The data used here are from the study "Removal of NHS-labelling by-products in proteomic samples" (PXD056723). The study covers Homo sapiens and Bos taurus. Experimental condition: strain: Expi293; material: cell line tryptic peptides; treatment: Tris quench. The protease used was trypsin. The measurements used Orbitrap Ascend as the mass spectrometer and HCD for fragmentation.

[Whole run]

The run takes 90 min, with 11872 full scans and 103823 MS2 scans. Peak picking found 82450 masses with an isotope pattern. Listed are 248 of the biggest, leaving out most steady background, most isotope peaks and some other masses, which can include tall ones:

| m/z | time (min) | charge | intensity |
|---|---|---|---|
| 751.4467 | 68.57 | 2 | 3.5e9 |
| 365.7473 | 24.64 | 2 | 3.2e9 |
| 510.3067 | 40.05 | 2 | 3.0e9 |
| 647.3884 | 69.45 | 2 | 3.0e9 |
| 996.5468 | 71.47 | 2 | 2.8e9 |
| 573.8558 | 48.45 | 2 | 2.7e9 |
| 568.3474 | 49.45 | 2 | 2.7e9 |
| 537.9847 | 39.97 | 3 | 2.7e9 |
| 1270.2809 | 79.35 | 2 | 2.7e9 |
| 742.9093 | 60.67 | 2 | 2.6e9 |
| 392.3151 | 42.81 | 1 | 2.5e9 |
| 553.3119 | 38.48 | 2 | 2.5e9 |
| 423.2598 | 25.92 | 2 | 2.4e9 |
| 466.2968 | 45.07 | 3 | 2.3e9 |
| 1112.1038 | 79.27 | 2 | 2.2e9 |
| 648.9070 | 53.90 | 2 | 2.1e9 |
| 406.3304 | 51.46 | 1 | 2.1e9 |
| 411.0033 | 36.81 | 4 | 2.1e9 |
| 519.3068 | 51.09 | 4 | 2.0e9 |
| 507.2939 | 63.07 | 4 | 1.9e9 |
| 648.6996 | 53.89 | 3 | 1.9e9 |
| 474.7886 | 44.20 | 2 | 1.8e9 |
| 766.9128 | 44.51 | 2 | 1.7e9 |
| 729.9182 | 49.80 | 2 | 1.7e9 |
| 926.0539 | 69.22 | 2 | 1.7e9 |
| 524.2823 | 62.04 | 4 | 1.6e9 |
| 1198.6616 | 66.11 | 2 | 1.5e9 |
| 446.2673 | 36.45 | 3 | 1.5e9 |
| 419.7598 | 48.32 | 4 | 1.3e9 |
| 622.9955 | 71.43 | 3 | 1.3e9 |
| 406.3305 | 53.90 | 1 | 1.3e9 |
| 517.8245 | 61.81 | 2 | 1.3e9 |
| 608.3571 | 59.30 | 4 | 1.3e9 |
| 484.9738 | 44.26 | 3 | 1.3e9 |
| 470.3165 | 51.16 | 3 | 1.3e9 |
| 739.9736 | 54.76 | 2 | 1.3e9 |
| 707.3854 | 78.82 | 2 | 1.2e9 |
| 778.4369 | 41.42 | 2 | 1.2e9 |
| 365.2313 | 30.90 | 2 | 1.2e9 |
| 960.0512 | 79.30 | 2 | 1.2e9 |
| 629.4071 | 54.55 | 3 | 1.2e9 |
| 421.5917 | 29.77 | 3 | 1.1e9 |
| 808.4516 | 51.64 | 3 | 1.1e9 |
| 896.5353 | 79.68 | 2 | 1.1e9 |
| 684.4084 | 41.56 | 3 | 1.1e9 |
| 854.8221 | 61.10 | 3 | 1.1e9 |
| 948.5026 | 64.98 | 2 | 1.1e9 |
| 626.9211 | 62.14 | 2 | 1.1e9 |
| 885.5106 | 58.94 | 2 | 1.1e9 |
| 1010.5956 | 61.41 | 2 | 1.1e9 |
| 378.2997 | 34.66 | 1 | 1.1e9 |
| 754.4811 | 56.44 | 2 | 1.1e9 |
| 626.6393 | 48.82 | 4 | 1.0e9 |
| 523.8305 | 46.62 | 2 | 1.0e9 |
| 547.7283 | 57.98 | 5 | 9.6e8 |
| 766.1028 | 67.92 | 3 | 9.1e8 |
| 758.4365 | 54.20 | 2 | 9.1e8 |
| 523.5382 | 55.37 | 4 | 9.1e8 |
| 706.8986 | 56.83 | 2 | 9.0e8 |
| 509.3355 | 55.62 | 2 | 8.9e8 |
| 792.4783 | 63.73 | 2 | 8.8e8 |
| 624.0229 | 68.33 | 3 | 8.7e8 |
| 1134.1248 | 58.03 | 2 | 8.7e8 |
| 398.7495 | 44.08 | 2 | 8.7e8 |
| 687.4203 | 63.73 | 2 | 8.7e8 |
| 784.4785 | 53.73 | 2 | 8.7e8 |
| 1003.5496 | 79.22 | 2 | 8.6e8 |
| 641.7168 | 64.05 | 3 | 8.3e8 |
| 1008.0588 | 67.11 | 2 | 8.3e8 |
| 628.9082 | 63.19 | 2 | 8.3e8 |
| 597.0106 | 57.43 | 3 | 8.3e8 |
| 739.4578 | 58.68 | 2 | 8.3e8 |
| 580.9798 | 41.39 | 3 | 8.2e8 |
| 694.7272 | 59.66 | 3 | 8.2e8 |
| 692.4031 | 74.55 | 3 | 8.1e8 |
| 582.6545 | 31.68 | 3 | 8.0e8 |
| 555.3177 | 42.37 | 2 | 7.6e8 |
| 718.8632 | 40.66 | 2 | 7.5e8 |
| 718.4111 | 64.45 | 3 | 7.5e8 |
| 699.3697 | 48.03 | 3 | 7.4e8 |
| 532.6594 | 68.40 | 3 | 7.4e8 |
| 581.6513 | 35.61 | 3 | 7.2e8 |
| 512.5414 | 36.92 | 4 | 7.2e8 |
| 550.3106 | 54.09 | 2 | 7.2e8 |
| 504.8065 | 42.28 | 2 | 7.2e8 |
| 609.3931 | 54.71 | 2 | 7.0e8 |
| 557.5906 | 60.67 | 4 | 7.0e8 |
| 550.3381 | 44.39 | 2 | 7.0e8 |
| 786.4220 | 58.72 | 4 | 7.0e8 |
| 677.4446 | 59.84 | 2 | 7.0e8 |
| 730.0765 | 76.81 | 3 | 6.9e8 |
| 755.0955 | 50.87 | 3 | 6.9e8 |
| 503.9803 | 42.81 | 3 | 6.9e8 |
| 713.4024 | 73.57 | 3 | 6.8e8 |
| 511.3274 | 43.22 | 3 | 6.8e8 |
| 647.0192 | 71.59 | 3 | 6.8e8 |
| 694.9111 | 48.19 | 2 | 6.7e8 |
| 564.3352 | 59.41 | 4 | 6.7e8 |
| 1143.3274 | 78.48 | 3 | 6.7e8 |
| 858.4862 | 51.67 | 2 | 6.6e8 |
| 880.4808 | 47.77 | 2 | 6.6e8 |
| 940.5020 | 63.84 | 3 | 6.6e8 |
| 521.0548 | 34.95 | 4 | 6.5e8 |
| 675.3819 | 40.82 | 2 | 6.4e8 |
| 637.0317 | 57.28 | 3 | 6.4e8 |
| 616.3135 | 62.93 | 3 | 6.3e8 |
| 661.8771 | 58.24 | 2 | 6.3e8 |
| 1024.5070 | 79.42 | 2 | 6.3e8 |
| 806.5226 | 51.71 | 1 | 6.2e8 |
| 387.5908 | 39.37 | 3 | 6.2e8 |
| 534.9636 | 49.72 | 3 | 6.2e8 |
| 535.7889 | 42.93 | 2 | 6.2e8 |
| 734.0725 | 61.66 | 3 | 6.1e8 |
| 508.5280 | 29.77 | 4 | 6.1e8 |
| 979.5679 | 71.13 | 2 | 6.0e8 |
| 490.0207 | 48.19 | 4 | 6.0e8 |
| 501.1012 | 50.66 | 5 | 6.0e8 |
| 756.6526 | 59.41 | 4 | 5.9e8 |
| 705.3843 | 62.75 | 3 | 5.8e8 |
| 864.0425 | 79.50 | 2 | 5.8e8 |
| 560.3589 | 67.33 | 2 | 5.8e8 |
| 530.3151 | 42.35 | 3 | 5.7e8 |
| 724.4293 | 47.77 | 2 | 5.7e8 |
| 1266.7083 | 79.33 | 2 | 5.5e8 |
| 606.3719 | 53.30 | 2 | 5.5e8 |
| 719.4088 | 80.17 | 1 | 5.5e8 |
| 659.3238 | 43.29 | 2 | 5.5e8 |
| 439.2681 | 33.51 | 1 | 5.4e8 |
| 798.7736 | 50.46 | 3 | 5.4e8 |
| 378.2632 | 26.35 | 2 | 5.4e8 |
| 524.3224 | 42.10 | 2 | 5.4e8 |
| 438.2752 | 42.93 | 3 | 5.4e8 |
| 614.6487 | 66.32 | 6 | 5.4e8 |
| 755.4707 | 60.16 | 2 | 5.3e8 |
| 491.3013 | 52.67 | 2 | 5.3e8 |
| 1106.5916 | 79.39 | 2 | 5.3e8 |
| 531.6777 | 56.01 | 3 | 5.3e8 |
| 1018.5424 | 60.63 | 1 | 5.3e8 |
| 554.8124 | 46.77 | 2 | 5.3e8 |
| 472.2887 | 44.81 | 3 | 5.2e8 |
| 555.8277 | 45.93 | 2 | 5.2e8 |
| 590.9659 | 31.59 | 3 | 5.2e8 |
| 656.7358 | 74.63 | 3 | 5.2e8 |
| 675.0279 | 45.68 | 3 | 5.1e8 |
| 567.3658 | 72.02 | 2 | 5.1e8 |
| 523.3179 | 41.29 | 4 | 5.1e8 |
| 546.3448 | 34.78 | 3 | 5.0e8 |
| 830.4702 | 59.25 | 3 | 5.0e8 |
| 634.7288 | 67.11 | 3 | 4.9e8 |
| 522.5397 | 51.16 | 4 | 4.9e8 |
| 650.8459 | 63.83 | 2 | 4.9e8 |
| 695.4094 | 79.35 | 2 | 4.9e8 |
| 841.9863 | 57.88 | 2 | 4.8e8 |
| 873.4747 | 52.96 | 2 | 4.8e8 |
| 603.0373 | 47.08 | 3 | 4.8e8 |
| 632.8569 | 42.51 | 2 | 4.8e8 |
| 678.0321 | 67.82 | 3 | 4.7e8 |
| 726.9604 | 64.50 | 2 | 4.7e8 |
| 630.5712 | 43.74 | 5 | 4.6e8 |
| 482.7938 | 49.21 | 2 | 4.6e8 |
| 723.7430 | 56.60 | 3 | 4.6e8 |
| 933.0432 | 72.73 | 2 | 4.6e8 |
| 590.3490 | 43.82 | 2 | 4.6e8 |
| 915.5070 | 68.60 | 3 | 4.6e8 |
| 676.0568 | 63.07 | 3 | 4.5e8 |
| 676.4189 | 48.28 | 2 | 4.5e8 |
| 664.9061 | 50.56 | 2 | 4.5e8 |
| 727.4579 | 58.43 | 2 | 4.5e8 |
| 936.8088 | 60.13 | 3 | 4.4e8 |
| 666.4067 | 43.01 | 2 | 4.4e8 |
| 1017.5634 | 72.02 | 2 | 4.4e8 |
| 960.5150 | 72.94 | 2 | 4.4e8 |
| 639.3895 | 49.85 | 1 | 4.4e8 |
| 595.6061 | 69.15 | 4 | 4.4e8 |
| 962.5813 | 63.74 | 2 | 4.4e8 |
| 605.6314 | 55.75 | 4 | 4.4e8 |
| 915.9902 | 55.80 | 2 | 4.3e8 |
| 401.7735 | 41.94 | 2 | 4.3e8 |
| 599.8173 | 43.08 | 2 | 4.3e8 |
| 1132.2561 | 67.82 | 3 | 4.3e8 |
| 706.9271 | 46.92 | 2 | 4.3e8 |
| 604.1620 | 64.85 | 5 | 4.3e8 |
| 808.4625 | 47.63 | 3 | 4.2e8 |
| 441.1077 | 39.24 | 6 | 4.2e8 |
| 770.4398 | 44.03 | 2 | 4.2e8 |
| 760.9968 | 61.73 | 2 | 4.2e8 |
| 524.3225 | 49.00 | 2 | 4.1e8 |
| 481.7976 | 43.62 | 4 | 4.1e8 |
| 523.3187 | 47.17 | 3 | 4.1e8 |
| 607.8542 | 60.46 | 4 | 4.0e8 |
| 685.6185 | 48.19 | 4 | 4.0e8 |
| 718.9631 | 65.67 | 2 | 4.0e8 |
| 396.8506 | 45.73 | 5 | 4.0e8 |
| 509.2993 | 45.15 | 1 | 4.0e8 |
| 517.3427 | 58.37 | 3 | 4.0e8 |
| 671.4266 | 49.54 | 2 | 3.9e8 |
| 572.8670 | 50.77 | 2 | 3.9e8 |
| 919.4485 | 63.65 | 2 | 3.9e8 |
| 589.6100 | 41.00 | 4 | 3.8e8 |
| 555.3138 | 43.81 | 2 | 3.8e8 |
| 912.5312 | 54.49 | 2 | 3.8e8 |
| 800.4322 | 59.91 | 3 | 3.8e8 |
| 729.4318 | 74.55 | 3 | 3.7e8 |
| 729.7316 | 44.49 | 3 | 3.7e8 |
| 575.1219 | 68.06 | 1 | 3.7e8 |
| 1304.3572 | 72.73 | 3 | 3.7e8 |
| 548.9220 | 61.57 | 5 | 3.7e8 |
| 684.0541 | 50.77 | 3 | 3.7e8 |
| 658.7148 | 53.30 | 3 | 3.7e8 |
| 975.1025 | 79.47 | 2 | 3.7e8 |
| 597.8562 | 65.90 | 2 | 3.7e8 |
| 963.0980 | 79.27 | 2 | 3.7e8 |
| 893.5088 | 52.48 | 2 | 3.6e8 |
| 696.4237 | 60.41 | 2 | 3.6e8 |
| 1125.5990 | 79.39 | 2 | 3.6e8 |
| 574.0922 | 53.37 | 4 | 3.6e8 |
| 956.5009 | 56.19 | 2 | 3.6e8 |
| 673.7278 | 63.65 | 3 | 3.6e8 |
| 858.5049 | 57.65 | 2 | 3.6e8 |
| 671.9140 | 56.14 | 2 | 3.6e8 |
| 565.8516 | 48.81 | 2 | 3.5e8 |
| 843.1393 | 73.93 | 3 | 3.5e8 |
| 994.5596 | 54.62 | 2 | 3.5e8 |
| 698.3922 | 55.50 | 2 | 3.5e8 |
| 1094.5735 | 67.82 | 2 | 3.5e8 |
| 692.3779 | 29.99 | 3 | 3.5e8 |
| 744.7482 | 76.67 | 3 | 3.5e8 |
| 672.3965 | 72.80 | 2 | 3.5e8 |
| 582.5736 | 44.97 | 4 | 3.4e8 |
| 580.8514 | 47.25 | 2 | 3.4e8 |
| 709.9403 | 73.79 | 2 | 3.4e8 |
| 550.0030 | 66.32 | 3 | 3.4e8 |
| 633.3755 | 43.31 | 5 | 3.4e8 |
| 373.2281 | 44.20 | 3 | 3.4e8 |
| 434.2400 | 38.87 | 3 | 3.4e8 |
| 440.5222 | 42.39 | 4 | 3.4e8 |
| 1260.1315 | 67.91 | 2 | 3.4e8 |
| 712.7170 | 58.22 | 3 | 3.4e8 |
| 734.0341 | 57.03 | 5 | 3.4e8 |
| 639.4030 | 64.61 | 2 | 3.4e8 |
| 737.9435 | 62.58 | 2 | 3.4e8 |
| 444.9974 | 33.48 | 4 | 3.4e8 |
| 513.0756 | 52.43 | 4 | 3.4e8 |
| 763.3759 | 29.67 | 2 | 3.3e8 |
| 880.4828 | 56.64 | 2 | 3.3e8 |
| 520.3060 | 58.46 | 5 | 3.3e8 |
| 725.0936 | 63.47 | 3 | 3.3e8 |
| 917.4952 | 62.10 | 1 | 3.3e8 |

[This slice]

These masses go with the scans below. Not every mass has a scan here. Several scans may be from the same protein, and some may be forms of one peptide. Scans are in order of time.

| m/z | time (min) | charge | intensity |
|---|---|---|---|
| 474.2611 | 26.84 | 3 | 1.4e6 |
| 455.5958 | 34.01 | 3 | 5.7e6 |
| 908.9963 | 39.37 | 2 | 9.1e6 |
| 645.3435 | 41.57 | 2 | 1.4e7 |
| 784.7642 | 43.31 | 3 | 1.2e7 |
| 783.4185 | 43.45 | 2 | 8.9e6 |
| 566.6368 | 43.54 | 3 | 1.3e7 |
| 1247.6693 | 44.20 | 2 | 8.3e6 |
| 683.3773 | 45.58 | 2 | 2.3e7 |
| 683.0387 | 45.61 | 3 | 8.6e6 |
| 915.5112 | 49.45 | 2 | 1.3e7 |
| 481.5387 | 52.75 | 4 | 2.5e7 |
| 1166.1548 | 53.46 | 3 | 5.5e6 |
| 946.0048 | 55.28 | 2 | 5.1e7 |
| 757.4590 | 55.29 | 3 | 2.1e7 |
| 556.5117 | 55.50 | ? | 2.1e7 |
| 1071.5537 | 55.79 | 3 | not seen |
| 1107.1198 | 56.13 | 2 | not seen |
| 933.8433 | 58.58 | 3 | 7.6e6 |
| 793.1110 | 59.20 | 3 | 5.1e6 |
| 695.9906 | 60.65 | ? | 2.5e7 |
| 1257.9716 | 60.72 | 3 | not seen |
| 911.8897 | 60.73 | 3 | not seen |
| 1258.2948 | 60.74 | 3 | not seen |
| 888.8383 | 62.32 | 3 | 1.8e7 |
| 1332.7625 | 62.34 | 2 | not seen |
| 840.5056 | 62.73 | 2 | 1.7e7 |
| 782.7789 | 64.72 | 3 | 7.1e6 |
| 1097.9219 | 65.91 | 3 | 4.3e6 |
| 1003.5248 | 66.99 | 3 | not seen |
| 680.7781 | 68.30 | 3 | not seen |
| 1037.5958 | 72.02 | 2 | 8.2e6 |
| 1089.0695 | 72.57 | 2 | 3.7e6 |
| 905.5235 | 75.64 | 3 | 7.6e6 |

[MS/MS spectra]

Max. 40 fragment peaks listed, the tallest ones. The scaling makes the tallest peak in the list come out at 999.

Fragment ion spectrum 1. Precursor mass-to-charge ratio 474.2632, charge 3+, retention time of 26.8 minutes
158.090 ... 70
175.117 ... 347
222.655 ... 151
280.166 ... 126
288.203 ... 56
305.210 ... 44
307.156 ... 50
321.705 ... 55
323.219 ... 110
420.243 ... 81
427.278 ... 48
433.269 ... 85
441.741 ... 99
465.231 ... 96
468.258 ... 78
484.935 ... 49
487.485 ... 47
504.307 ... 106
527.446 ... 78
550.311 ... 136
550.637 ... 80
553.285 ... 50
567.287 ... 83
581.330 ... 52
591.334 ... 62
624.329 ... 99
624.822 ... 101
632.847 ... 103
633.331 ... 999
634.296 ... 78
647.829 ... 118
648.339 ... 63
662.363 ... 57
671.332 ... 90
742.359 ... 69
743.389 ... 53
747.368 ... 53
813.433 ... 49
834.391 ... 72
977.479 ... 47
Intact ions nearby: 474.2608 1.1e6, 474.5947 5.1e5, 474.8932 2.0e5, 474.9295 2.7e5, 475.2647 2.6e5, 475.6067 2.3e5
Putative peptide: [TMTpro]-QASAAEDRIR 0.99
Peak identities:
158.09  y1-NH3
175.12  y1
222.66  y3^2
280.17  y4^2
288.20  y2
305.21  intact tag
427.28  y3-NH3
433.27  b1
468.26  parent-H2O^3
504.31  b2
567.29  b8^2
591.33  b3
662.36  b4
671.33  y5-NH3
813.43  y7-NH3
977.48  b7

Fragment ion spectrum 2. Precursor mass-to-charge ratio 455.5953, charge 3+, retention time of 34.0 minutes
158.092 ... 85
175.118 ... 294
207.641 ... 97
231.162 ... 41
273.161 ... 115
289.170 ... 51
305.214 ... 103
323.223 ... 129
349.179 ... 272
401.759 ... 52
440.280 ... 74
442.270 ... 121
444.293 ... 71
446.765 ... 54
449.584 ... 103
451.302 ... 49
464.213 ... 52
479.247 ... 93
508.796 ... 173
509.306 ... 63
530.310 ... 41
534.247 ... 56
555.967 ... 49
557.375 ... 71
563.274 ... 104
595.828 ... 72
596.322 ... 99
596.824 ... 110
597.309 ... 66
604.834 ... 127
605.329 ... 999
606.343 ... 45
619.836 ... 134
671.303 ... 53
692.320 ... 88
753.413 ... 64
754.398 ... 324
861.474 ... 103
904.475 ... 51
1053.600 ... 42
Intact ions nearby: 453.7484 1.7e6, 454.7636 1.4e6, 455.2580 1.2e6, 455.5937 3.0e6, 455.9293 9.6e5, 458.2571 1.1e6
Putative peptide: [TMTpro]-RLVEVDSSR 0.99
Peak identities:
158.09  y1-NH3
175.12  y1
231.16  b1^2
305.21  intact tag
349.18  y3
401.76  b4^2
464.21  y4
557.38  b2-NH3
563.27  y5
595.83  b8^2
692.32  y6
904.48  y8

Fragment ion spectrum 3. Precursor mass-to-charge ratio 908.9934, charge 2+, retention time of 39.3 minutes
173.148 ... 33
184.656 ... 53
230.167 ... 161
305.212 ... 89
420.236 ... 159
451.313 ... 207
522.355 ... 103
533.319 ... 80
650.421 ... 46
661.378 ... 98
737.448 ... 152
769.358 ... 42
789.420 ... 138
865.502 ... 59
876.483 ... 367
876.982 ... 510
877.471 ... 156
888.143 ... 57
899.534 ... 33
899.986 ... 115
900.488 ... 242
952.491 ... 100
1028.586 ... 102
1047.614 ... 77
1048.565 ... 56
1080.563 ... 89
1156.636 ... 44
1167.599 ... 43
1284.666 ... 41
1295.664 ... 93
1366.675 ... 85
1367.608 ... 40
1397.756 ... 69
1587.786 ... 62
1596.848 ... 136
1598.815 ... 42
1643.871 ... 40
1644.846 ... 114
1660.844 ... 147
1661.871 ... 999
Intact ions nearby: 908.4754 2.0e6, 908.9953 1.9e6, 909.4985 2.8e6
Putative peptide: [TMTpro]-DLQQYQSQAK[TMTpro] 0.99
Peak identities:
305.21  intact tag
420.24  b1
451.31  y1
522.36  y2
533.32  b2
650.42  y3
661.38  b3
737.45  y4
865.50  y5
899.99  parent-H2O^2
900.49  parent-NH3^2
952.49  b5
1028.59  y6
1080.56  b6
1156.64  y7
1167.60  b7
1284.67  y8
1295.66  b8
1366.68  b9
1397.76  y9

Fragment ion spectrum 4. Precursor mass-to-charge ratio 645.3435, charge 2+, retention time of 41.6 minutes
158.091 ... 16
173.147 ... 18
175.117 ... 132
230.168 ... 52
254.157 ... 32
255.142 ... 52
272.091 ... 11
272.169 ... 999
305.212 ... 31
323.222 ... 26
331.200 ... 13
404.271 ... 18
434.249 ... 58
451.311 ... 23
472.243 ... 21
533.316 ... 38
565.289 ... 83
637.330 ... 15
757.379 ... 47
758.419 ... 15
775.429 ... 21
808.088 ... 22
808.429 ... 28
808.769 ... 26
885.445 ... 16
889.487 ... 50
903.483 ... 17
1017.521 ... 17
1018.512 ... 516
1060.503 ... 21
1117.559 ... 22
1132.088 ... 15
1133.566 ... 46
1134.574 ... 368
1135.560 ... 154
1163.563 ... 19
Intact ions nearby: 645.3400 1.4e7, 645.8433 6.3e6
Putative peptide: [TMTpro]-EMPLQDPR 0.85
Peak identities:
158.09  y1-NH3
175.12  y1
254.16  y2-H2O
255.14  y2-NH3
272.17  y2
305.21  intact tag
434.25  b1
565.29  b2
775.43  b4
903.48  b5
1018.51  b6

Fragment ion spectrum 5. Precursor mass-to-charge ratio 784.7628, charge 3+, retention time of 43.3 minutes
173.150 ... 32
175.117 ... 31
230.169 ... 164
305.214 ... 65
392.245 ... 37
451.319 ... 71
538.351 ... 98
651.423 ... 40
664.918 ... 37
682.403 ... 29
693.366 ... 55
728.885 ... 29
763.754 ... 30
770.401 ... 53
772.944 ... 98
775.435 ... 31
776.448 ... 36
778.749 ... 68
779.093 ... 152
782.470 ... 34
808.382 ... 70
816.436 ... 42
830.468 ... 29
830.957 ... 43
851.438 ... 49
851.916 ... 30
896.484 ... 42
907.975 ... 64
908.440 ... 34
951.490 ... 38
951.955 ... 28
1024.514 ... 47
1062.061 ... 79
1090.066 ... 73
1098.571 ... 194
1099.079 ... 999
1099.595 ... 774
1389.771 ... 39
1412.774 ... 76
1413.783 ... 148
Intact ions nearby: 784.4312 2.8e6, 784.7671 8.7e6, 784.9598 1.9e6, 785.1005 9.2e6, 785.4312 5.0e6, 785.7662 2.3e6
Putative peptide: [TMTpro]-SVSDDSEK[TMTpro]NMISK[TMTpro] 0.99
Peak identities:
305.21  intact tag
392.25  b1
451.32  y1
538.35  y2
651.42  y3
664.92  y6^2
693.37  b4
728.89  b8^2
772.94  y8^2
779.09  parent-NH3^3
782.47  y4
830.47  y9^2
851.44  b10^2
907.98  b11^2
951.49  b12^2

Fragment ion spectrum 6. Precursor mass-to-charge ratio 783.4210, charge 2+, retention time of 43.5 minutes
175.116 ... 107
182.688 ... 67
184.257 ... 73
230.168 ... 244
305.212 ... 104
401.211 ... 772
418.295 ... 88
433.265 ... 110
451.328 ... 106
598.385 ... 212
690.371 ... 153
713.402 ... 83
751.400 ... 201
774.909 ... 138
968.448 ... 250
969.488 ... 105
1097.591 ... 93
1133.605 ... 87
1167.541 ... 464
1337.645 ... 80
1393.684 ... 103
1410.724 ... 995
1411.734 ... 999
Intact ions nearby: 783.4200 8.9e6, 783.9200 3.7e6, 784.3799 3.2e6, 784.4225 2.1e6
Putative peptide: [TMTpro]-QQEYDFK[TMTpro] 0.75
Peak identities:
305.21  intact tag
433.27  b1
451.33  y1
598.39  y2
690.37  b3
713.40  y3
774.91  parent-NH3^2
968.45  b5

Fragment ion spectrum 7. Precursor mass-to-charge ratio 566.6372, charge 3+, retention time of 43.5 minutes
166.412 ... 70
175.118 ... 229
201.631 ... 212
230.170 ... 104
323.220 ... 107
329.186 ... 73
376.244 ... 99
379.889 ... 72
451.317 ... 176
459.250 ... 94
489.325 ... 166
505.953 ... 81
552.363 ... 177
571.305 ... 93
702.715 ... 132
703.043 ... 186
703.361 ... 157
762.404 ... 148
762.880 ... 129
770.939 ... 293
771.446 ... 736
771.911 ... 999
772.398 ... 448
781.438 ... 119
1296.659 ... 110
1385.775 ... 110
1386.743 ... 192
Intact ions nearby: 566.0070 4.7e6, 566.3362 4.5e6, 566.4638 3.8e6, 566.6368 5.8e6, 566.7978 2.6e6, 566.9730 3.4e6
Putative peptide: [TMTpro]-ALYESELADARR 0.90
Peak identities:
175.12  y1
201.63  y3^2
376.24  b1
459.25  y8^2
762.40  b11^2
781.44  b4
1296.66  b9

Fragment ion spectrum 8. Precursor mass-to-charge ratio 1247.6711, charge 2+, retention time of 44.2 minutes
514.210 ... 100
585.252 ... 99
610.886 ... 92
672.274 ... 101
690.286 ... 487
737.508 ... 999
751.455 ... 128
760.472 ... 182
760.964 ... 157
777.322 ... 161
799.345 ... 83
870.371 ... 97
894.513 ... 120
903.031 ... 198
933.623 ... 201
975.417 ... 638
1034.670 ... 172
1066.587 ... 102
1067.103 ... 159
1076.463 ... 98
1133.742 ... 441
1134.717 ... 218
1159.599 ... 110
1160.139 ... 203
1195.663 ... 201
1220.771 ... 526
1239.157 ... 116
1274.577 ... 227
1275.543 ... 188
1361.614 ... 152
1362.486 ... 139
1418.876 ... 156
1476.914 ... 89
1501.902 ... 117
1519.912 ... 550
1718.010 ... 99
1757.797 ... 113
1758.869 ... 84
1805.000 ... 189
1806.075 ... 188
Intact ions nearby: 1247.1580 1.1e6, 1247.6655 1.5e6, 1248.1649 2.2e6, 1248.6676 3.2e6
Putative peptide: [TMTpro]-K[TMTpro]PVTVSPTTPTSPTEGEAS 0.99
Peak identities:
514.21  int. PTEGE
672.27  y7-H2O
690.29  y7
737.51  b1
751.46  b9-H2O^2
760.47  b9^2
777.32  y8
894.51  b12-NH3^2
903.03  b12^2
933.62  b3
975.42  y10
1034.67  b4
1066.59  b15^2
1076.46  y11
1133.74  b5
1220.77  b6
1239.16  parent-NH3^2
1274.58  y13
1361.61  y14
1418.88  b8
1501.90  b9-H2O
1519.91  b9
1718.01  b11
1757.80  y18

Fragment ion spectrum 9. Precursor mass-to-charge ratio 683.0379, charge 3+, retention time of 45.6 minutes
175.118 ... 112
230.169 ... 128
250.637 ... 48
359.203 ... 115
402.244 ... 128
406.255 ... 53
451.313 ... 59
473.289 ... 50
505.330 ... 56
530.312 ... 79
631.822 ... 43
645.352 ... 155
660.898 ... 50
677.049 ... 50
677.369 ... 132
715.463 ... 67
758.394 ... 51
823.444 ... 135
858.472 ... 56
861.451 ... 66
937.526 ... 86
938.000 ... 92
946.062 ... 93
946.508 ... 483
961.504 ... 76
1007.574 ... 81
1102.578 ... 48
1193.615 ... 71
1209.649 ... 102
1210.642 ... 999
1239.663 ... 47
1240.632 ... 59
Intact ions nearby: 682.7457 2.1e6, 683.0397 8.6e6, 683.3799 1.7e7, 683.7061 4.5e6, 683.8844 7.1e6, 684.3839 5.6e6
Putative peptide: [TMTpro]-RNLGSINTELQDVQR 0.75
Peak identities:
175.12  y1
402.24  y3
473.29  b6^2
530.31  b7^2
645.35  b9^2
677.05  parent-H2O^3
677.37  parent-NH3^3
823.44  b12^2

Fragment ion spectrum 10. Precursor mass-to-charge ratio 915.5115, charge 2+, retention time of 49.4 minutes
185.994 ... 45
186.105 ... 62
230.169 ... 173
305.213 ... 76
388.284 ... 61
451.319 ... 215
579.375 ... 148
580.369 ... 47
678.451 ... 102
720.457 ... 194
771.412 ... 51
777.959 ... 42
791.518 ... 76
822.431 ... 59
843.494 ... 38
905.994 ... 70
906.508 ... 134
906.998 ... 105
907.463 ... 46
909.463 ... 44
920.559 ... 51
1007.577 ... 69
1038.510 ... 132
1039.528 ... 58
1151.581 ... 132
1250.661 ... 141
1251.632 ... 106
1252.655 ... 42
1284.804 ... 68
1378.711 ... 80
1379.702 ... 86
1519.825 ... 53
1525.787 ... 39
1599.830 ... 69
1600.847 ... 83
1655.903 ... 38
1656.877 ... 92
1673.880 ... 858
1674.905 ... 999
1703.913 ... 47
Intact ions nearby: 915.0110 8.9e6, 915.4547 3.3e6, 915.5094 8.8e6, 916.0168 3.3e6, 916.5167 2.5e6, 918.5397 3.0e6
Putative peptide: [TMTpro]-NMGSWASLVQK[TMTpro] via the M+1 peak 0.55
Peak identities:
305.21  intact tag
451.32  y1
579.38  y2
678.45  y3
791.52  y4
905.99  parent-H2O^2
906.51  parent-NH3^2
1038.51  b7
1151.58  b8
1250.66  b9
1378.71  b10

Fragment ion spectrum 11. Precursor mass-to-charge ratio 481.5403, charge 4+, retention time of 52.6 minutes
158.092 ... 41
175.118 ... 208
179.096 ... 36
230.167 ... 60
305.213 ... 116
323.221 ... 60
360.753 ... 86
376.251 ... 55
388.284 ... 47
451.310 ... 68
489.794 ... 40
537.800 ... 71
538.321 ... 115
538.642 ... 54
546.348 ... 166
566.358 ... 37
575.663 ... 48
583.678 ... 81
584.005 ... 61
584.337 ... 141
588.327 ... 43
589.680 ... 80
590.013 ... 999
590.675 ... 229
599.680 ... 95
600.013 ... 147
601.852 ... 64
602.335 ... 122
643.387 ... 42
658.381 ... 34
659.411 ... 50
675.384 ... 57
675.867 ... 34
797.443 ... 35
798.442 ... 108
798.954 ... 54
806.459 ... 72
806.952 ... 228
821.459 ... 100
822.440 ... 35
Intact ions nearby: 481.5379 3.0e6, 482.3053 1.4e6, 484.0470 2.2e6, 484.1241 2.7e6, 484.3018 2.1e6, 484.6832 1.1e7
Putative peptide: [TMTpro]-LREEIEELK[TMTpro]R 0.99
Peak identities:
158.09  y1-NH3
175.12  y1
305.21  intact tag
360.75  y3^2
489.79  y5^2
537.80  b6^2
546.35  y6^2
583.68  b9^3
601.85  y7-H2O^2
602.34  b7^2
675.38  y8^2

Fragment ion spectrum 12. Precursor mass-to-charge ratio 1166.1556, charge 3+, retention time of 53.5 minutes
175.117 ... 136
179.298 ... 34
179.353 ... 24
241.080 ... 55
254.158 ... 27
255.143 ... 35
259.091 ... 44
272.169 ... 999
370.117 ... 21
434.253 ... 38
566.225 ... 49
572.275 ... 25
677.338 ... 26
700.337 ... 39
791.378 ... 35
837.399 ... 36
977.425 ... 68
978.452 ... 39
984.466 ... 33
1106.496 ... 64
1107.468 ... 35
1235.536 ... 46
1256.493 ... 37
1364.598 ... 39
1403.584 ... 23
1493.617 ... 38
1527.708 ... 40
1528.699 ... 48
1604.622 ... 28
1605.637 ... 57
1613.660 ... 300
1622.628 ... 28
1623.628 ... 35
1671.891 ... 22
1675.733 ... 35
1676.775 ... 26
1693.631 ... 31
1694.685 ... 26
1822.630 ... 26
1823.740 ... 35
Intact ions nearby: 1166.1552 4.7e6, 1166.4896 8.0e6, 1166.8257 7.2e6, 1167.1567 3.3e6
Putative peptide: [TMTpro]-ENENGEEEEEEAEFGEEDLFHQQGDPR 0.99
Peak identities:
175.12  y1
241.08  int. EE-H2O
255.14  y2-NH3
259.09  int. EE
272.17  y2
434.25  b1
572.28  y5
677.34  b3
700.34  y6
791.38  b4
837.40  y7
984.47  y8
1106.50  b7
1235.54  b8
1364.60  b9
1493.62  b10
1527.71  y13
1528.70  y13 isotope
1604.62  b11-H2O
1605.64  b11-NH3

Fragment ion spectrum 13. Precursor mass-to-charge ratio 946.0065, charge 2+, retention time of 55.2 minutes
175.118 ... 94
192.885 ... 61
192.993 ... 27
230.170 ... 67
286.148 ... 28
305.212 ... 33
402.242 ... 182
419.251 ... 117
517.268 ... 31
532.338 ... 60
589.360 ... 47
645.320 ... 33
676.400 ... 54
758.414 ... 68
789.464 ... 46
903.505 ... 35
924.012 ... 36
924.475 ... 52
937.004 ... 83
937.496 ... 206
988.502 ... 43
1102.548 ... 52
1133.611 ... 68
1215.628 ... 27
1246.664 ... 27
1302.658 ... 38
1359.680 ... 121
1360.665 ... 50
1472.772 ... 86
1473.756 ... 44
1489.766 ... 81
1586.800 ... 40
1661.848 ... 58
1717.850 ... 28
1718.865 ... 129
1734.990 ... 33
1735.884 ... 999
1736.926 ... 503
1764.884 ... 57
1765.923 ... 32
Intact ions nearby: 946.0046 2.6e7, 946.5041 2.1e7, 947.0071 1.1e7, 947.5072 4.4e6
Putative peptide: [TMTpro]-NLGSINTELQDVQR 0.99
Peak identities:
175.12  y1
286.15  y2-NH3
305.21  intact tag
402.24  y3
419.25  b1
517.27  y4
532.34  b2
589.36  b3
645.32  y5
676.40  b4
758.41  y6
789.46  b5
903.51  b6
937.00  parent-H2O^2
937.50  parent-NH3^2
988.50  y8
1102.55  y9
1133.61  b8
1215.63  y10
1302.66  y11
1359.68  y12
1472.77  y13
1489.77  b11

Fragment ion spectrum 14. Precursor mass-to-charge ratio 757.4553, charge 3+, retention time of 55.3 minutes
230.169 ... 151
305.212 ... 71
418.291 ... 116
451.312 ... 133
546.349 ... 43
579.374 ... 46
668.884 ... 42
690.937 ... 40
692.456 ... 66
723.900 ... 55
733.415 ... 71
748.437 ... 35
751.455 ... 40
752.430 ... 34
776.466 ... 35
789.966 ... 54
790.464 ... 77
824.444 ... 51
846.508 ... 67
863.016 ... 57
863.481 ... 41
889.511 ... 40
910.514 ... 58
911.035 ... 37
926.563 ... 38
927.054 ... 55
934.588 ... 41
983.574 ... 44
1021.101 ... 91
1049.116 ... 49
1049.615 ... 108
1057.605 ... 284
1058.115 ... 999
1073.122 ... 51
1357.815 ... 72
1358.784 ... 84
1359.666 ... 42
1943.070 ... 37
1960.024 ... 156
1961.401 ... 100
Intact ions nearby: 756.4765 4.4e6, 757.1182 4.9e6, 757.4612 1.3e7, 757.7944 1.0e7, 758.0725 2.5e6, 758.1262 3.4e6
Putative peptide: [TMTpro]-LQTEK[TMTpro]QELLQK[TMTpro] 0.90
Peak identities:
305.21  intact tag
418.29  b1
451.31  y1
546.35  b2
579.37  y2
692.46  y3
733.42  b7^2
751.46  parent-H2O^3
789.97  b8^2
790.46  b8^2 isotope
846.51  b9^2
863.02  y9^2
927.05  y10^2
934.59  y5

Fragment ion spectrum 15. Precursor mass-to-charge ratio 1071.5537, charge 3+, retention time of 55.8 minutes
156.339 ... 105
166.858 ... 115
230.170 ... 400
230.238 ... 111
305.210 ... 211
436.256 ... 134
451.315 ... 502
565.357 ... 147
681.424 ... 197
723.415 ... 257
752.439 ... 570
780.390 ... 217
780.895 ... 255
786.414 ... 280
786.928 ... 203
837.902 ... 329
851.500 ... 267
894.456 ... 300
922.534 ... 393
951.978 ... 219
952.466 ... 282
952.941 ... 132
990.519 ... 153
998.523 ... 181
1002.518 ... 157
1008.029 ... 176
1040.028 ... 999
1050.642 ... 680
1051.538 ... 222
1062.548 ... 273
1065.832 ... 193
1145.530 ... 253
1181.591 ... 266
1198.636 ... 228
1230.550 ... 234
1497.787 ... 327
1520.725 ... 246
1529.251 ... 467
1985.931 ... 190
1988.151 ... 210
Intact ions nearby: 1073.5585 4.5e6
Putative peptide: [TMTpro]-TK[TMTpro]SDMMEENIDTSAQAVAETK[TMTpro] via the M+1 peak 0.90
Peak identities:
305.21  intact tag
451.32  y1
752.44  y4
780.90  b8^2
837.90  b9^2
851.50  y5
894.46  b10^2
922.53  y6
951.98  b11^2
1002.52  b12^2
1985.93  b12-H2O

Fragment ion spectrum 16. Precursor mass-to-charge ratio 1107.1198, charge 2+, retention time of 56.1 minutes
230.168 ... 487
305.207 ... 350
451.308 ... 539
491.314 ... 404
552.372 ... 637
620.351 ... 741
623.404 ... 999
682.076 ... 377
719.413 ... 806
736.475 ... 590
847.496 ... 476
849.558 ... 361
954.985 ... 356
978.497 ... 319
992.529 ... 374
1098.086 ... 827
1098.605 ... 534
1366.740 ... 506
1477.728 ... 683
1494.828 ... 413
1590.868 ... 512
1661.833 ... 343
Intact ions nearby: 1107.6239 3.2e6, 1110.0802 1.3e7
Putative peptide: [TMTpro]-SVEVQGETETIIATK[TMTpro] 0.99
Peak identities:
491.31  b2
552.37  y2
620.35  b3
623.40  y3
719.41  b4
736.48  y4
847.50  b5
849.56  y5
1098.61  parent-NH3^2
1494.83  y11
1590.87  b12

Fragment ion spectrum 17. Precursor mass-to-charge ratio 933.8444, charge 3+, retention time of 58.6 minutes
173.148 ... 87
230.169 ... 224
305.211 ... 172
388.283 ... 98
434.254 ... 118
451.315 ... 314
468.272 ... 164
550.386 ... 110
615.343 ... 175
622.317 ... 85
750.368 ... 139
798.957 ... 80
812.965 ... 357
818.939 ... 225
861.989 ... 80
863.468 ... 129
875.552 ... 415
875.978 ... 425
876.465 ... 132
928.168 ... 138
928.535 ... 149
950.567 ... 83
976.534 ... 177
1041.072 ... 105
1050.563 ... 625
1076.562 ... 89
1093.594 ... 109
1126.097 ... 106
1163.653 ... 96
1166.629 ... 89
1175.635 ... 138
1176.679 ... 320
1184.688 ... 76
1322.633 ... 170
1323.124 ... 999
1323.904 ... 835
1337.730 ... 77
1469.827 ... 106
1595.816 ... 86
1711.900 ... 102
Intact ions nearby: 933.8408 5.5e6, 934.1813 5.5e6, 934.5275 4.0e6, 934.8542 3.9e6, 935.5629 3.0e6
Putative peptide: [TMTpro]-YFPEYAEK[TMTpro]IPGESTQK[TMTpro] 0.90
Peak identities:
305.21  intact tag
451.32  y1
468.27  b1
615.34  b2
818.94  b8^2
928.17  parent-NH3^3
1050.56  y7
1163.65  y8
1166.63  y15^2

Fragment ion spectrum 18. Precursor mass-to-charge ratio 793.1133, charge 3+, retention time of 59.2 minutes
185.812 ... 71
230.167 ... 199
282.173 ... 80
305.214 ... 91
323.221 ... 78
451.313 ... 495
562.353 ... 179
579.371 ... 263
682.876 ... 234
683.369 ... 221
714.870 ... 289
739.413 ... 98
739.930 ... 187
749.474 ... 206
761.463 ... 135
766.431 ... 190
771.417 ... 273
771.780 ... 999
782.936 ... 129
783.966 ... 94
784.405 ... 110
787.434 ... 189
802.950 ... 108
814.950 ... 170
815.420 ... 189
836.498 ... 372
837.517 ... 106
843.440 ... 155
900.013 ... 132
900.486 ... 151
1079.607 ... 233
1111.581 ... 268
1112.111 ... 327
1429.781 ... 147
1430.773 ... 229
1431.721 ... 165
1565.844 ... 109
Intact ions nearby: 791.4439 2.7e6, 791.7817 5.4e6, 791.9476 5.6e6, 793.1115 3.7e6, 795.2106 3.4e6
Putative peptide: [TMTpro]-M[Oxidation]RLESLSYQLSGLQK[TMTpro] 0.90
Peak identities:
305.21  intact tag
451.31  y1
562.35  y2-NH3
579.37  y2
714.87  b9^2
749.47  y4
771.42  b10^2
771.78  parent-CH4SO^3
787.43  parent-NH3^3
836.50  y5
843.44  b12^2

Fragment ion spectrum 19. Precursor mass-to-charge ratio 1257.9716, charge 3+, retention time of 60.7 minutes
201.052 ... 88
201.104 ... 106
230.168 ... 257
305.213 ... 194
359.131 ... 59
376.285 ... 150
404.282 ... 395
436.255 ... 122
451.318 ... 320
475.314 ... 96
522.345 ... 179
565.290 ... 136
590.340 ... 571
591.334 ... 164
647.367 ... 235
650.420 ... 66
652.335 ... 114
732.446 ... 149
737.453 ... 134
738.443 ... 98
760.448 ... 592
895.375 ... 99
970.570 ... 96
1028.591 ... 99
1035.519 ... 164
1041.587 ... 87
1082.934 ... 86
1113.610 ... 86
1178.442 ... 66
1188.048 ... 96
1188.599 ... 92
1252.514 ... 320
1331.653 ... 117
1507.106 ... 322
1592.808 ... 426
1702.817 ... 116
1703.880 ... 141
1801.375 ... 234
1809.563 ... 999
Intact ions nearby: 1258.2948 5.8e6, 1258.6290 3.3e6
Against scan 3, the neutral mass is about 1954.92 Da heavier. Shared peaks include that scan's y1, y3 and y4.
Putative peptide: [TMTpro]-VADGLPLAASMQEDEQSGRDLQQYQSQAK[TMTpro] 0.90
Peak identities:
305.21  intact tag
376.29  a1
404.28  b1
451.32  y1
475.31  b2
590.34  b3
647.37  b4
650.42  y3
737.45  y4
760.45  b5
1035.52  y15^2

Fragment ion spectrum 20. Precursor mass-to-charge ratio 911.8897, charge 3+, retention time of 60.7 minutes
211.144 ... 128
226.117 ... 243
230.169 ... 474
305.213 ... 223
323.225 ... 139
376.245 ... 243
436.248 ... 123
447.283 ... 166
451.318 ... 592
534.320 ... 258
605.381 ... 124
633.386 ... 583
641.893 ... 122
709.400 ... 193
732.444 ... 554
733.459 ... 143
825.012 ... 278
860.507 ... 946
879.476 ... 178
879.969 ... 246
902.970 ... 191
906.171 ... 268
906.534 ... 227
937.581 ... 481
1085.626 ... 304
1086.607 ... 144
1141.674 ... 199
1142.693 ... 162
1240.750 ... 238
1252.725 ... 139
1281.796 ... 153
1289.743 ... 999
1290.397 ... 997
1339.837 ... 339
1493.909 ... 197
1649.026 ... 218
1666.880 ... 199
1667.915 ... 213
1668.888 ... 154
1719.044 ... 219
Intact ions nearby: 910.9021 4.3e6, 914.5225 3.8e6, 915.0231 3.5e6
Putative peptide: [TMTpro]-AASVVQPQPLVVVK[TMTpro]EEK[TMTpro] 0.99
Peak identities:
211.14  int. PL
226.12  int. QP
305.21  intact tag
376.25  b1
447.28  b2
451.32  y1
534.32  b3
633.39  b4
709.40  y3
732.44  b5
825.01  y9^2
860.51  b6
937.58  y11^2
1085.63  b8
1240.75  y5
1339.84  y6
1493.91  b12
1649.03  y9

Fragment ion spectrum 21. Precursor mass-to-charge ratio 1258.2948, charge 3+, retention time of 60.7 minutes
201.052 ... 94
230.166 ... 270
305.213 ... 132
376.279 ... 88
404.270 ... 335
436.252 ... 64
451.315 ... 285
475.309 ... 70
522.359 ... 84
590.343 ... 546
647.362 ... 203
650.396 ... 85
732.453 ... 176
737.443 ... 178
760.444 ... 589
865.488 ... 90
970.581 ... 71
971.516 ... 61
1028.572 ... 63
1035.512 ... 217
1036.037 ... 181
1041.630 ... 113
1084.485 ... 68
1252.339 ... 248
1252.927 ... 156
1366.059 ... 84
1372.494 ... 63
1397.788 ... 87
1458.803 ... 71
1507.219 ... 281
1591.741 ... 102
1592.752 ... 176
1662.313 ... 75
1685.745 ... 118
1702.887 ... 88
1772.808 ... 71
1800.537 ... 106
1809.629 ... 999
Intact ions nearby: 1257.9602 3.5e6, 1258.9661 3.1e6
Putative peptide: [TMTpro]-VADGLPLAASMQEDEQSGRDLQQYQSQAK[TMTpro] via the M+1 peak 0.50 or [TMTpro]-VADGLPLAASMQEDEQ[Deamidated]SGRDLQQYQSQAK[TMTpro] 0.15 or [TMTpro]-VADGLPLAASMQEDEQSGRDLQQ[Deamidated]YQSQAK[TMTpro] 0.10 or [TMTpro]-VADGLPLAASMQEDEQSGRDLQ[Deamidated]QYQSQAK[TMTpro] 0.10
Peak identities (top candidate):
305.21  intact tag
376.28  a1
451.32  y1
475.31  b2
522.36  y2
590.34  b3
647.36  b4
732.45  a5
737.44  y4
760.44  b5
865.49  y5
970.58  b7
1028.57  y6
1035.51  y15^2
1041.63  b8
1397.79  y9
1458.80  b12
1702.89  b14

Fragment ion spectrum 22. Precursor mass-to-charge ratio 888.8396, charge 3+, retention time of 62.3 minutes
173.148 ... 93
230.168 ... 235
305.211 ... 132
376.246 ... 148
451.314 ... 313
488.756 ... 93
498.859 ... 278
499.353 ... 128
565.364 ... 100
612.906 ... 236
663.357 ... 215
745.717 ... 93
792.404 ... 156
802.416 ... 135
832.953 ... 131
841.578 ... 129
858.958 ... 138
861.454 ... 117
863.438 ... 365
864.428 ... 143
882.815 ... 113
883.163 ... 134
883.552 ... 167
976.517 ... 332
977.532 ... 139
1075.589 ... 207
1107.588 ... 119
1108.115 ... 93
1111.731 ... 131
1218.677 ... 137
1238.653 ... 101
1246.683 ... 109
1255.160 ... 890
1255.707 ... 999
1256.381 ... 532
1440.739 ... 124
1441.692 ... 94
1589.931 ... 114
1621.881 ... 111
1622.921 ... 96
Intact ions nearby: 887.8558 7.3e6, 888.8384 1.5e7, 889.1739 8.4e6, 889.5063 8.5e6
Putative peptide: [TMTpro]-AGTEEAIVYSDIDLK[TMTpro]K[TMTpro] 0.99
Peak identities:
305.21  intact tag
376.25  b1
451.31  y1
498.86  y3^2
612.91  y5^2
663.36  b4
792.40  b5
863.44  b6
883.16  parent-NH3^3
976.52  b7
1075.59  b8
1107.59  b15^2
1108.12  y14-NH3^2
1111.73  y4
1238.65  b9
1440.74  b11
1589.93  y8

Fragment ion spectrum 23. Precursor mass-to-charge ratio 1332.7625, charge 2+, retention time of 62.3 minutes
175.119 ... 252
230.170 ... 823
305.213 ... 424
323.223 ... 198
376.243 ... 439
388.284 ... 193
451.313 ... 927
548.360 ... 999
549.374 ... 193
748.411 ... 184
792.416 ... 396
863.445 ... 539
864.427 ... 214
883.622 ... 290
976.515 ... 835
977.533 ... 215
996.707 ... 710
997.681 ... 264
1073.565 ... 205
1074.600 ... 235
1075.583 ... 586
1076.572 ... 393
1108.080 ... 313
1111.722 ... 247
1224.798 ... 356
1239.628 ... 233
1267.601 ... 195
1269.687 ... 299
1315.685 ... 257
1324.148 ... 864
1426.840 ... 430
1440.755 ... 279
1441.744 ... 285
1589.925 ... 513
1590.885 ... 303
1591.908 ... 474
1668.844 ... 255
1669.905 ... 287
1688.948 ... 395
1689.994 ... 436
The same neutral mass as scan 22, in a different charge state and at about the same time. Recurring here: that scan's b1, b5, b6, b7, b8, y1, y4 and y8.
Putative peptide: [TMTpro]-AGTEEAIVYSDIDLK[TMTpro]K[TMTpro] 0.99
Peak identities:
305.21  intact tag
376.24  b1
451.31  y1
792.42  b5
863.45  b6
883.62  y2
976.52  b7
996.71  y3
1075.58  b8
1111.72  y4
1224.80  y5
1426.84  y7
1589.93  y8
1668.84  b13

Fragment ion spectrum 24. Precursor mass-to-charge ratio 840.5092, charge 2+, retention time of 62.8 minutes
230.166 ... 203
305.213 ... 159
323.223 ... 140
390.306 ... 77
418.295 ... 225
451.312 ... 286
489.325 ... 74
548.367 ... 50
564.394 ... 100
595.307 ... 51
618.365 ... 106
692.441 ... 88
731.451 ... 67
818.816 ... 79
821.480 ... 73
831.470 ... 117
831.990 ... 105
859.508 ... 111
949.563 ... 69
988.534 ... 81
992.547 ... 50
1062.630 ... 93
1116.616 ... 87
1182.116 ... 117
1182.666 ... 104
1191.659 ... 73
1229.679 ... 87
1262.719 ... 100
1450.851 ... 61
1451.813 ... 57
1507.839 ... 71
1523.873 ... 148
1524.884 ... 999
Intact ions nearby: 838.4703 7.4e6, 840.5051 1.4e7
Putative peptide: [TMTpro]-LAELQEQLK[TMTpro] 0.99
Peak identities:
390.31  a1
418.30  b1
451.31  y1
489.33  b2
564.39  y2
618.37  b3
692.44  y3
731.45  b4
821.48  y4
831.99  parent-NH3^2
859.51  b5
949.56  y5
988.53  b6
1062.63  y6
1116.62  b7
1191.66  y7
1229.68  b8
1262.72  y8

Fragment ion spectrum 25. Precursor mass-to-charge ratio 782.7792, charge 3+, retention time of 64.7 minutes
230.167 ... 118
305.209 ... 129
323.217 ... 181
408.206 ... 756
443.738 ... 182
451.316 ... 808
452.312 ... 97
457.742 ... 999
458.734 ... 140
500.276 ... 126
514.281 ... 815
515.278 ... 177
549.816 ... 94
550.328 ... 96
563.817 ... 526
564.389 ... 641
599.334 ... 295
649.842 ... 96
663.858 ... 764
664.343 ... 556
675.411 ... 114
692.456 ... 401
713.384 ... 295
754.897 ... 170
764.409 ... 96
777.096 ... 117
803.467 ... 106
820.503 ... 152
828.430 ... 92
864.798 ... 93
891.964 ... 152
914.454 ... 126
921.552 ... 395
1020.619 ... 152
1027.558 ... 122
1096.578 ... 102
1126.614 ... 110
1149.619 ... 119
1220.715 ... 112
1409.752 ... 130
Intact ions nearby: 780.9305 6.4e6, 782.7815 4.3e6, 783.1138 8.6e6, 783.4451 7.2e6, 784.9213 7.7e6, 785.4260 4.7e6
Putative peptide: [TMTpro]-MQHNVLVAEVTQQLK[TMTpro] 0.99
Peak identities:
305.21  intact tag
408.21  b4^2
451.32  y1
457.74  b5^2
514.28  b6^2
563.82  b7^2
564.39  y2
599.33  b8^2
663.86  b9^2
692.46  y3
713.38  b10^2
754.90  b11-H2O^2
777.10  parent-NH3^3
820.50  y4
891.96  b13^2
921.55  y5
1020.62  y6
1027.56  b6
1126.61  b7
1220.72  y8

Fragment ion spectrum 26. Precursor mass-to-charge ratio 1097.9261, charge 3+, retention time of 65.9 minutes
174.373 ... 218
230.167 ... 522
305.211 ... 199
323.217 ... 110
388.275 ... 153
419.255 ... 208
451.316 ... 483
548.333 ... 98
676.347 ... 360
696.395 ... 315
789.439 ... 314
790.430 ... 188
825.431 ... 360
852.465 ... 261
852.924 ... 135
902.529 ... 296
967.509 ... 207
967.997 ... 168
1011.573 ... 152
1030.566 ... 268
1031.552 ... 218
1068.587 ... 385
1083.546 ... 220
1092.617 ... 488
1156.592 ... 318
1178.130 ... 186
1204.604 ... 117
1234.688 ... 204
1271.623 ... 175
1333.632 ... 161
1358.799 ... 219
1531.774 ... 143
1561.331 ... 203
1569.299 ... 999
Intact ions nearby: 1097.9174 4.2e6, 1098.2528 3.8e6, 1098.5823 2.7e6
Putative peptide: [TMTpro]-NQELLQSQLTEK[TMTpro]DSMIENMK[TMTpro] 0.99
Peak identities:
305.21  intact tag
419.26  b1
451.32  y1
548.33  int. K[TMTpro]D
676.35  b3
696.40  y3
789.44  b4
825.43  y4
852.47  y9^2
902.53  b5
967.51  y11^2
1030.57  b6
1068.59  b13^2
1156.59  y7
1271.62  y8

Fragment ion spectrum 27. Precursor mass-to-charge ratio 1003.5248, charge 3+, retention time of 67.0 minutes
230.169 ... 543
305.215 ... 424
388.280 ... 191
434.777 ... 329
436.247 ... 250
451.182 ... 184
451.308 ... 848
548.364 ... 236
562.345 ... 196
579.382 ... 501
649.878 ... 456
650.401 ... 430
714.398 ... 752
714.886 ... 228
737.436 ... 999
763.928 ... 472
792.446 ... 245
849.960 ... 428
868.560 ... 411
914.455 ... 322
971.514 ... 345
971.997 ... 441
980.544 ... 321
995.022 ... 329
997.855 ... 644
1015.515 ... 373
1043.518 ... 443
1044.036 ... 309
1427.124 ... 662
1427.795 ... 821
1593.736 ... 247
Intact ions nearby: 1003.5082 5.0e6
Putative peptide: [TMTpro]-MK[TMTpro]PWFEVGDENSGWSAQK[TMTpro] 0.99
Peak identities:
305.22  intact tag
434.78  b2^2
436.25  b1
562.35  y2-NH3
579.38  y2
649.88  b5^2
650.40  y3
714.40  b6^2
737.44  y4
763.93  b7^2
792.45  b8^2
849.96  b9^2
868.56  b2
971.51  b11^2
980.54  y6
997.86  parent-NH3^3
1043.52  b13^2
1427.80  b6

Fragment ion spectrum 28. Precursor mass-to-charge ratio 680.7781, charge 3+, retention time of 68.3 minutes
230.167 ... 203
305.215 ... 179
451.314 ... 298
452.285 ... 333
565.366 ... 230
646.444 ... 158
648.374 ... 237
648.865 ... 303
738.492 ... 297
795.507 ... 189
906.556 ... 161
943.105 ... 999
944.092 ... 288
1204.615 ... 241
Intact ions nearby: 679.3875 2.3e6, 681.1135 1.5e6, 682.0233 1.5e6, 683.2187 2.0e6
Putative peptide: [TMTpro]-FLPSPVVIK[TMTpro]K[TMTpro] 0.75
Peak identities:
305.22  intact tag
451.31  y1
452.29  b1
565.37  b2
646.44  y6^2
738.49  y8^2
795.51  b9^2

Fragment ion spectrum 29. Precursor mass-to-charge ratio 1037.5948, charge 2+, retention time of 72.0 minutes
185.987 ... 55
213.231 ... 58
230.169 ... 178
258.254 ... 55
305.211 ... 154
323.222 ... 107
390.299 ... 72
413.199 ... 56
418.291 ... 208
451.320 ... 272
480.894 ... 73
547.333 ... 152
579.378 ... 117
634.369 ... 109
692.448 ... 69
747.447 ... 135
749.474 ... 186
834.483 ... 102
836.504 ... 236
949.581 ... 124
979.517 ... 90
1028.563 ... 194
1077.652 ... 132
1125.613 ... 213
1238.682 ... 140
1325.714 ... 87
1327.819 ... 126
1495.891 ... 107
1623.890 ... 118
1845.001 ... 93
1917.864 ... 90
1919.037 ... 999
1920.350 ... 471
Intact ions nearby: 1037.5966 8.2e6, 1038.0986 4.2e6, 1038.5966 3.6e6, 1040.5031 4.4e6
Against scan 18, this peptide measures about 303.14 Da lighter. The peaks in common include that scan's y1, y2, y4 and y5.
Putative peptide: [TMTpro]-LESLSYQLSGLQK[TMTpro] 0.99
Peak identities:
305.21  intact tag
390.30  a1
418.29  b1
451.32  y1
547.33  b2
579.38  y2
634.37  b3
692.45  y3
747.45  b4
749.47  y4
834.48  b5
836.50  y5
949.58  y6
979.52  b6-H2O
1077.65  y7
1125.61  b7
1238.68  b8
1325.71  b9
1623.89  b12

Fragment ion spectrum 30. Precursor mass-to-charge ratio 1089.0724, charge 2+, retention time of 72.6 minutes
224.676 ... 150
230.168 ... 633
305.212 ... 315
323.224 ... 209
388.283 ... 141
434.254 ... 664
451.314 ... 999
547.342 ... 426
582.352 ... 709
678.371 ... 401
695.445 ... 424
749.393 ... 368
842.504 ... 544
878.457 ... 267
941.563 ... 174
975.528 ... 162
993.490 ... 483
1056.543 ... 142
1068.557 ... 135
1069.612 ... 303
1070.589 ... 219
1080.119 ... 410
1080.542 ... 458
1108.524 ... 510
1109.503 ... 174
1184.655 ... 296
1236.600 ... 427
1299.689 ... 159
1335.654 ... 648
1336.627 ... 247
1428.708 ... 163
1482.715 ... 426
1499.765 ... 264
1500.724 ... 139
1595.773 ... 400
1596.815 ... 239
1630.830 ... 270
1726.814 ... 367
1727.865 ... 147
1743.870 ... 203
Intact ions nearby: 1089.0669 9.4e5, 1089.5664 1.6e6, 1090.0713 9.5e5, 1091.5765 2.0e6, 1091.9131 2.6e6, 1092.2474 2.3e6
Putative peptide: [TMTpro]-EIMAEDDQVFLMK[TMTpro] 0.99
Peak identities:
305.21  intact tag
434.25  b1
451.31  y1
547.34  b2
582.35  y2
678.37  b3
695.45  y3
842.50  y4
878.46  b5
941.56  y5
993.49  b6
1069.61  y6
1080.54  parent-NH3^2
1108.52  b7
1184.66  y7
1299.69  y8
1335.65  b9
1428.71  y9
1482.72  b10
1499.77  y10
1595.77  b11
1630.83  y11
1726.81  b12
1743.87  y12

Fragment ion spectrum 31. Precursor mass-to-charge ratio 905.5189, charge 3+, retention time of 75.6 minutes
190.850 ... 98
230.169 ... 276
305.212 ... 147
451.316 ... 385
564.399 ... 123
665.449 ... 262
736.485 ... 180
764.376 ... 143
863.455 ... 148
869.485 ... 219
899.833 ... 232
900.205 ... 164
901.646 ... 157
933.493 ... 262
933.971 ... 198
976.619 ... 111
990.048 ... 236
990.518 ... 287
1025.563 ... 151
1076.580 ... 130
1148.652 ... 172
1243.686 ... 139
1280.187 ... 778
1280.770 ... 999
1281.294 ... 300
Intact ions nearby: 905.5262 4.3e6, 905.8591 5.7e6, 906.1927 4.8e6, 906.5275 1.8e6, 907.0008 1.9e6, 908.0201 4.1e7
Putative peptide: [TMTpro]-DSEQVAELK[TMTpro]QELATLK[TMTpro] 0.90
Peak identities:
305.21  intact tag
451.32  y1
564.40  y2
665.45  y3
736.49  y4
764.38  b4
863.46  b5
933.49  b11^2
990.05  b12^2
1025.56  b13^2

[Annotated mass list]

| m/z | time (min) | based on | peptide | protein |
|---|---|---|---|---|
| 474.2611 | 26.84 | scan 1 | [TMTpro]-QASAAEDRIR | LMNB2 |
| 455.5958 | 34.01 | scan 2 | [TMTpro]-RLVEVDSSR | LMNB2 |
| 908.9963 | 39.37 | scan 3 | [TMTpro]-DLQQYQSQAK[TMTpro] | SEC22B |
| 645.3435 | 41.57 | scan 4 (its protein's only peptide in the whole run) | [TMTpro]-EMPLQDPR | UQCC3 (rests on one peptide) |
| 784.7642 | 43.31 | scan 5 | [TMTpro]-SVSDDSEK[TMTpro]NMISK[TMTpro] | CUL3 |
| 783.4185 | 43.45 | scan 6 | [TMTpro]-QQEYDFK[TMTpro] (uncertain) | LMNB2, if the peptide is right |
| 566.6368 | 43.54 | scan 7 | [TMTpro]-ALYESELADARR | LMNB2 |
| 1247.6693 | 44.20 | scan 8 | [TMTpro]-K[TMTpro]PVTVSPTTPTSPTEGEAS | DYNC1LI1 |
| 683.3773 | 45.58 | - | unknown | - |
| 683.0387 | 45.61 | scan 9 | [TMTpro]-RNLGSINTELQDVQR (uncertain) | SEC22B, if the peptide is right |
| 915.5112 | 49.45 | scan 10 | [TMTpro]-NMGSWASLVQK[TMTpro] via the M+1 peak (uncertain) | BRD4, if the peptide is right |
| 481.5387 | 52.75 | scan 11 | [TMTpro]-LREEIEELK[TMTpro]R | USO1 |
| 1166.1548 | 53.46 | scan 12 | [TMTpro]-ENENGEEEEEEAEFGEEDLFHQQGDPR | LMNB2 |
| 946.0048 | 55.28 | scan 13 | [TMTpro]-NLGSINTELQDVQR | SEC22B |
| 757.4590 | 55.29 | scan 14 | [TMTpro]-LQTEK[TMTpro]QELLQK[TMTpro] | USO1 |
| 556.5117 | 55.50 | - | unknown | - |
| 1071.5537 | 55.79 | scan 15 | [TMTpro]-TK[TMTpro]SDMMEENIDTSAQAVAETK[TMTpro] via the M+1 peak | HMGN5 |
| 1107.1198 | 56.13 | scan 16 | [TMTpro]-SVEVQGETETIIATK[TMTpro] | USO1 |
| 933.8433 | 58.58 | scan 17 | [TMTpro]-YFPEYAEK[TMTpro]IPGESTQK[TMTpro] | NIT2 |
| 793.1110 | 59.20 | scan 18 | [TMTpro]-M[Oxidation]RLESLSYQLSGLQK[TMTpro] | LMNB2 |
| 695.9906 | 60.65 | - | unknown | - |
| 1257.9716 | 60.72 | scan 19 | [TMTpro]-VADGLPLAASMQEDEQSGRDLQQYQSQAK[TMTpro] | SEC22B |
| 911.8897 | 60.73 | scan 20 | [TMTpro]-AASVVQPQPLVVVK[TMTpro]EEK[TMTpro] | BRD4 |
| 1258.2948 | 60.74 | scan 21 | [TMTpro]-VADGLPLAASMQEDEQSGRDLQQYQSQAK[TMTpro] via the M+1 peak (modification uncertain) | SEC22B |
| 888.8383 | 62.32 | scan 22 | [TMTpro]-AGTEEAIVYSDIDLK[TMTpro]K[TMTpro] | NIT2 |
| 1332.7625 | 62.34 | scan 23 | [TMTpro]-AGTEEAIVYSDIDLK[TMTpro]K[TMTpro] | NIT2 |
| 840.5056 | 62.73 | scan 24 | [TMTpro]-LAELQEQLK[TMTpro] | BRD4 (or a close relative) |
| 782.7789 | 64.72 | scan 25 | [TMTpro]-MQHNVLVAEVTQQLK[TMTpro] | CUL3 |
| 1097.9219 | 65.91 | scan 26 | [TMTpro]-NQELLQSQLTEK[TMTpro]DSMIENMK[TMTpro] | USO1 |
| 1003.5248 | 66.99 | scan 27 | [TMTpro]-MK[TMTpro]PWFEVGDENSGWSAQK[TMTpro] | USO1 |
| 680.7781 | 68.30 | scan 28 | [TMTpro]-FLPSPVVIK[TMTpro]K[TMTpro] (uncertain) | CUL3, if the peptide is right |
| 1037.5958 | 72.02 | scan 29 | [TMTpro]-LESLSYQLSGLQK[TMTpro] | LMNB2 |
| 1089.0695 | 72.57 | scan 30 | [TMTpro]-EIMAEDDQVFLMK[TMTpro] | DYNC1LI1 |
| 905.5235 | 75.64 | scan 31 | [TMTpro]-DSEQVAELK[TMTpro]QELATLK[TMTpro] | USO1 |

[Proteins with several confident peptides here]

- Scans 1, 2, 7, 12, 18 and 29: 6 peptides of Lamin-B2 (LMNB2, Q03252). These scans cover residues 94-105, 240-248, 312-336 and 585-611 of its 620 residues. Scan 6 may belong here too.
- Scans 3, 13, 19 and 21: 3 peptides of Vesicle-trafficking protein SEC22b (SEC22B, O75396). These scans cover residues 10-38 and 134-147 of its 215 residues. Scan 9 may belong here too.
- Scans 5 and 25: 2 peptides of Cullin-3 (CUL3, Q13618). These scans cover residues 445-457 and 717-731 of its 768 residues. Scan 28 may belong here too.
- Scans 8 and 30: 2 peptides of Cytoplasmic dynein 1 light intermediate chain 1 (DYNC1LI1, Q9Y6G9). These scans cover residues 366-378 and 505-523 of its 523 residues.
- Scans 11, 14, 16, 26, 27 and 31: 6 peptides of General vesicular transport factor p115 (USO1, O60763). These scans cover residues 259-276, 735-764, 783-798, 811-821 and 828-842 of its 962 residues.
- Scans 17, 22 and 23: 2 peptides of Omega-amidase NIT2 (NIT2, Q9NQR4). These scans cover residues 53-68 and 235-250 of its 276 residues.
- Scans 20 and 24: 2 peptides of Bromodomain-containing protein 4 (BRD4, O60885). These scans cover residues 511-519 and 1098-1114 of its 1362 residues. 1 of the peptides could also come from a close relative. Scan 10 may belong here too.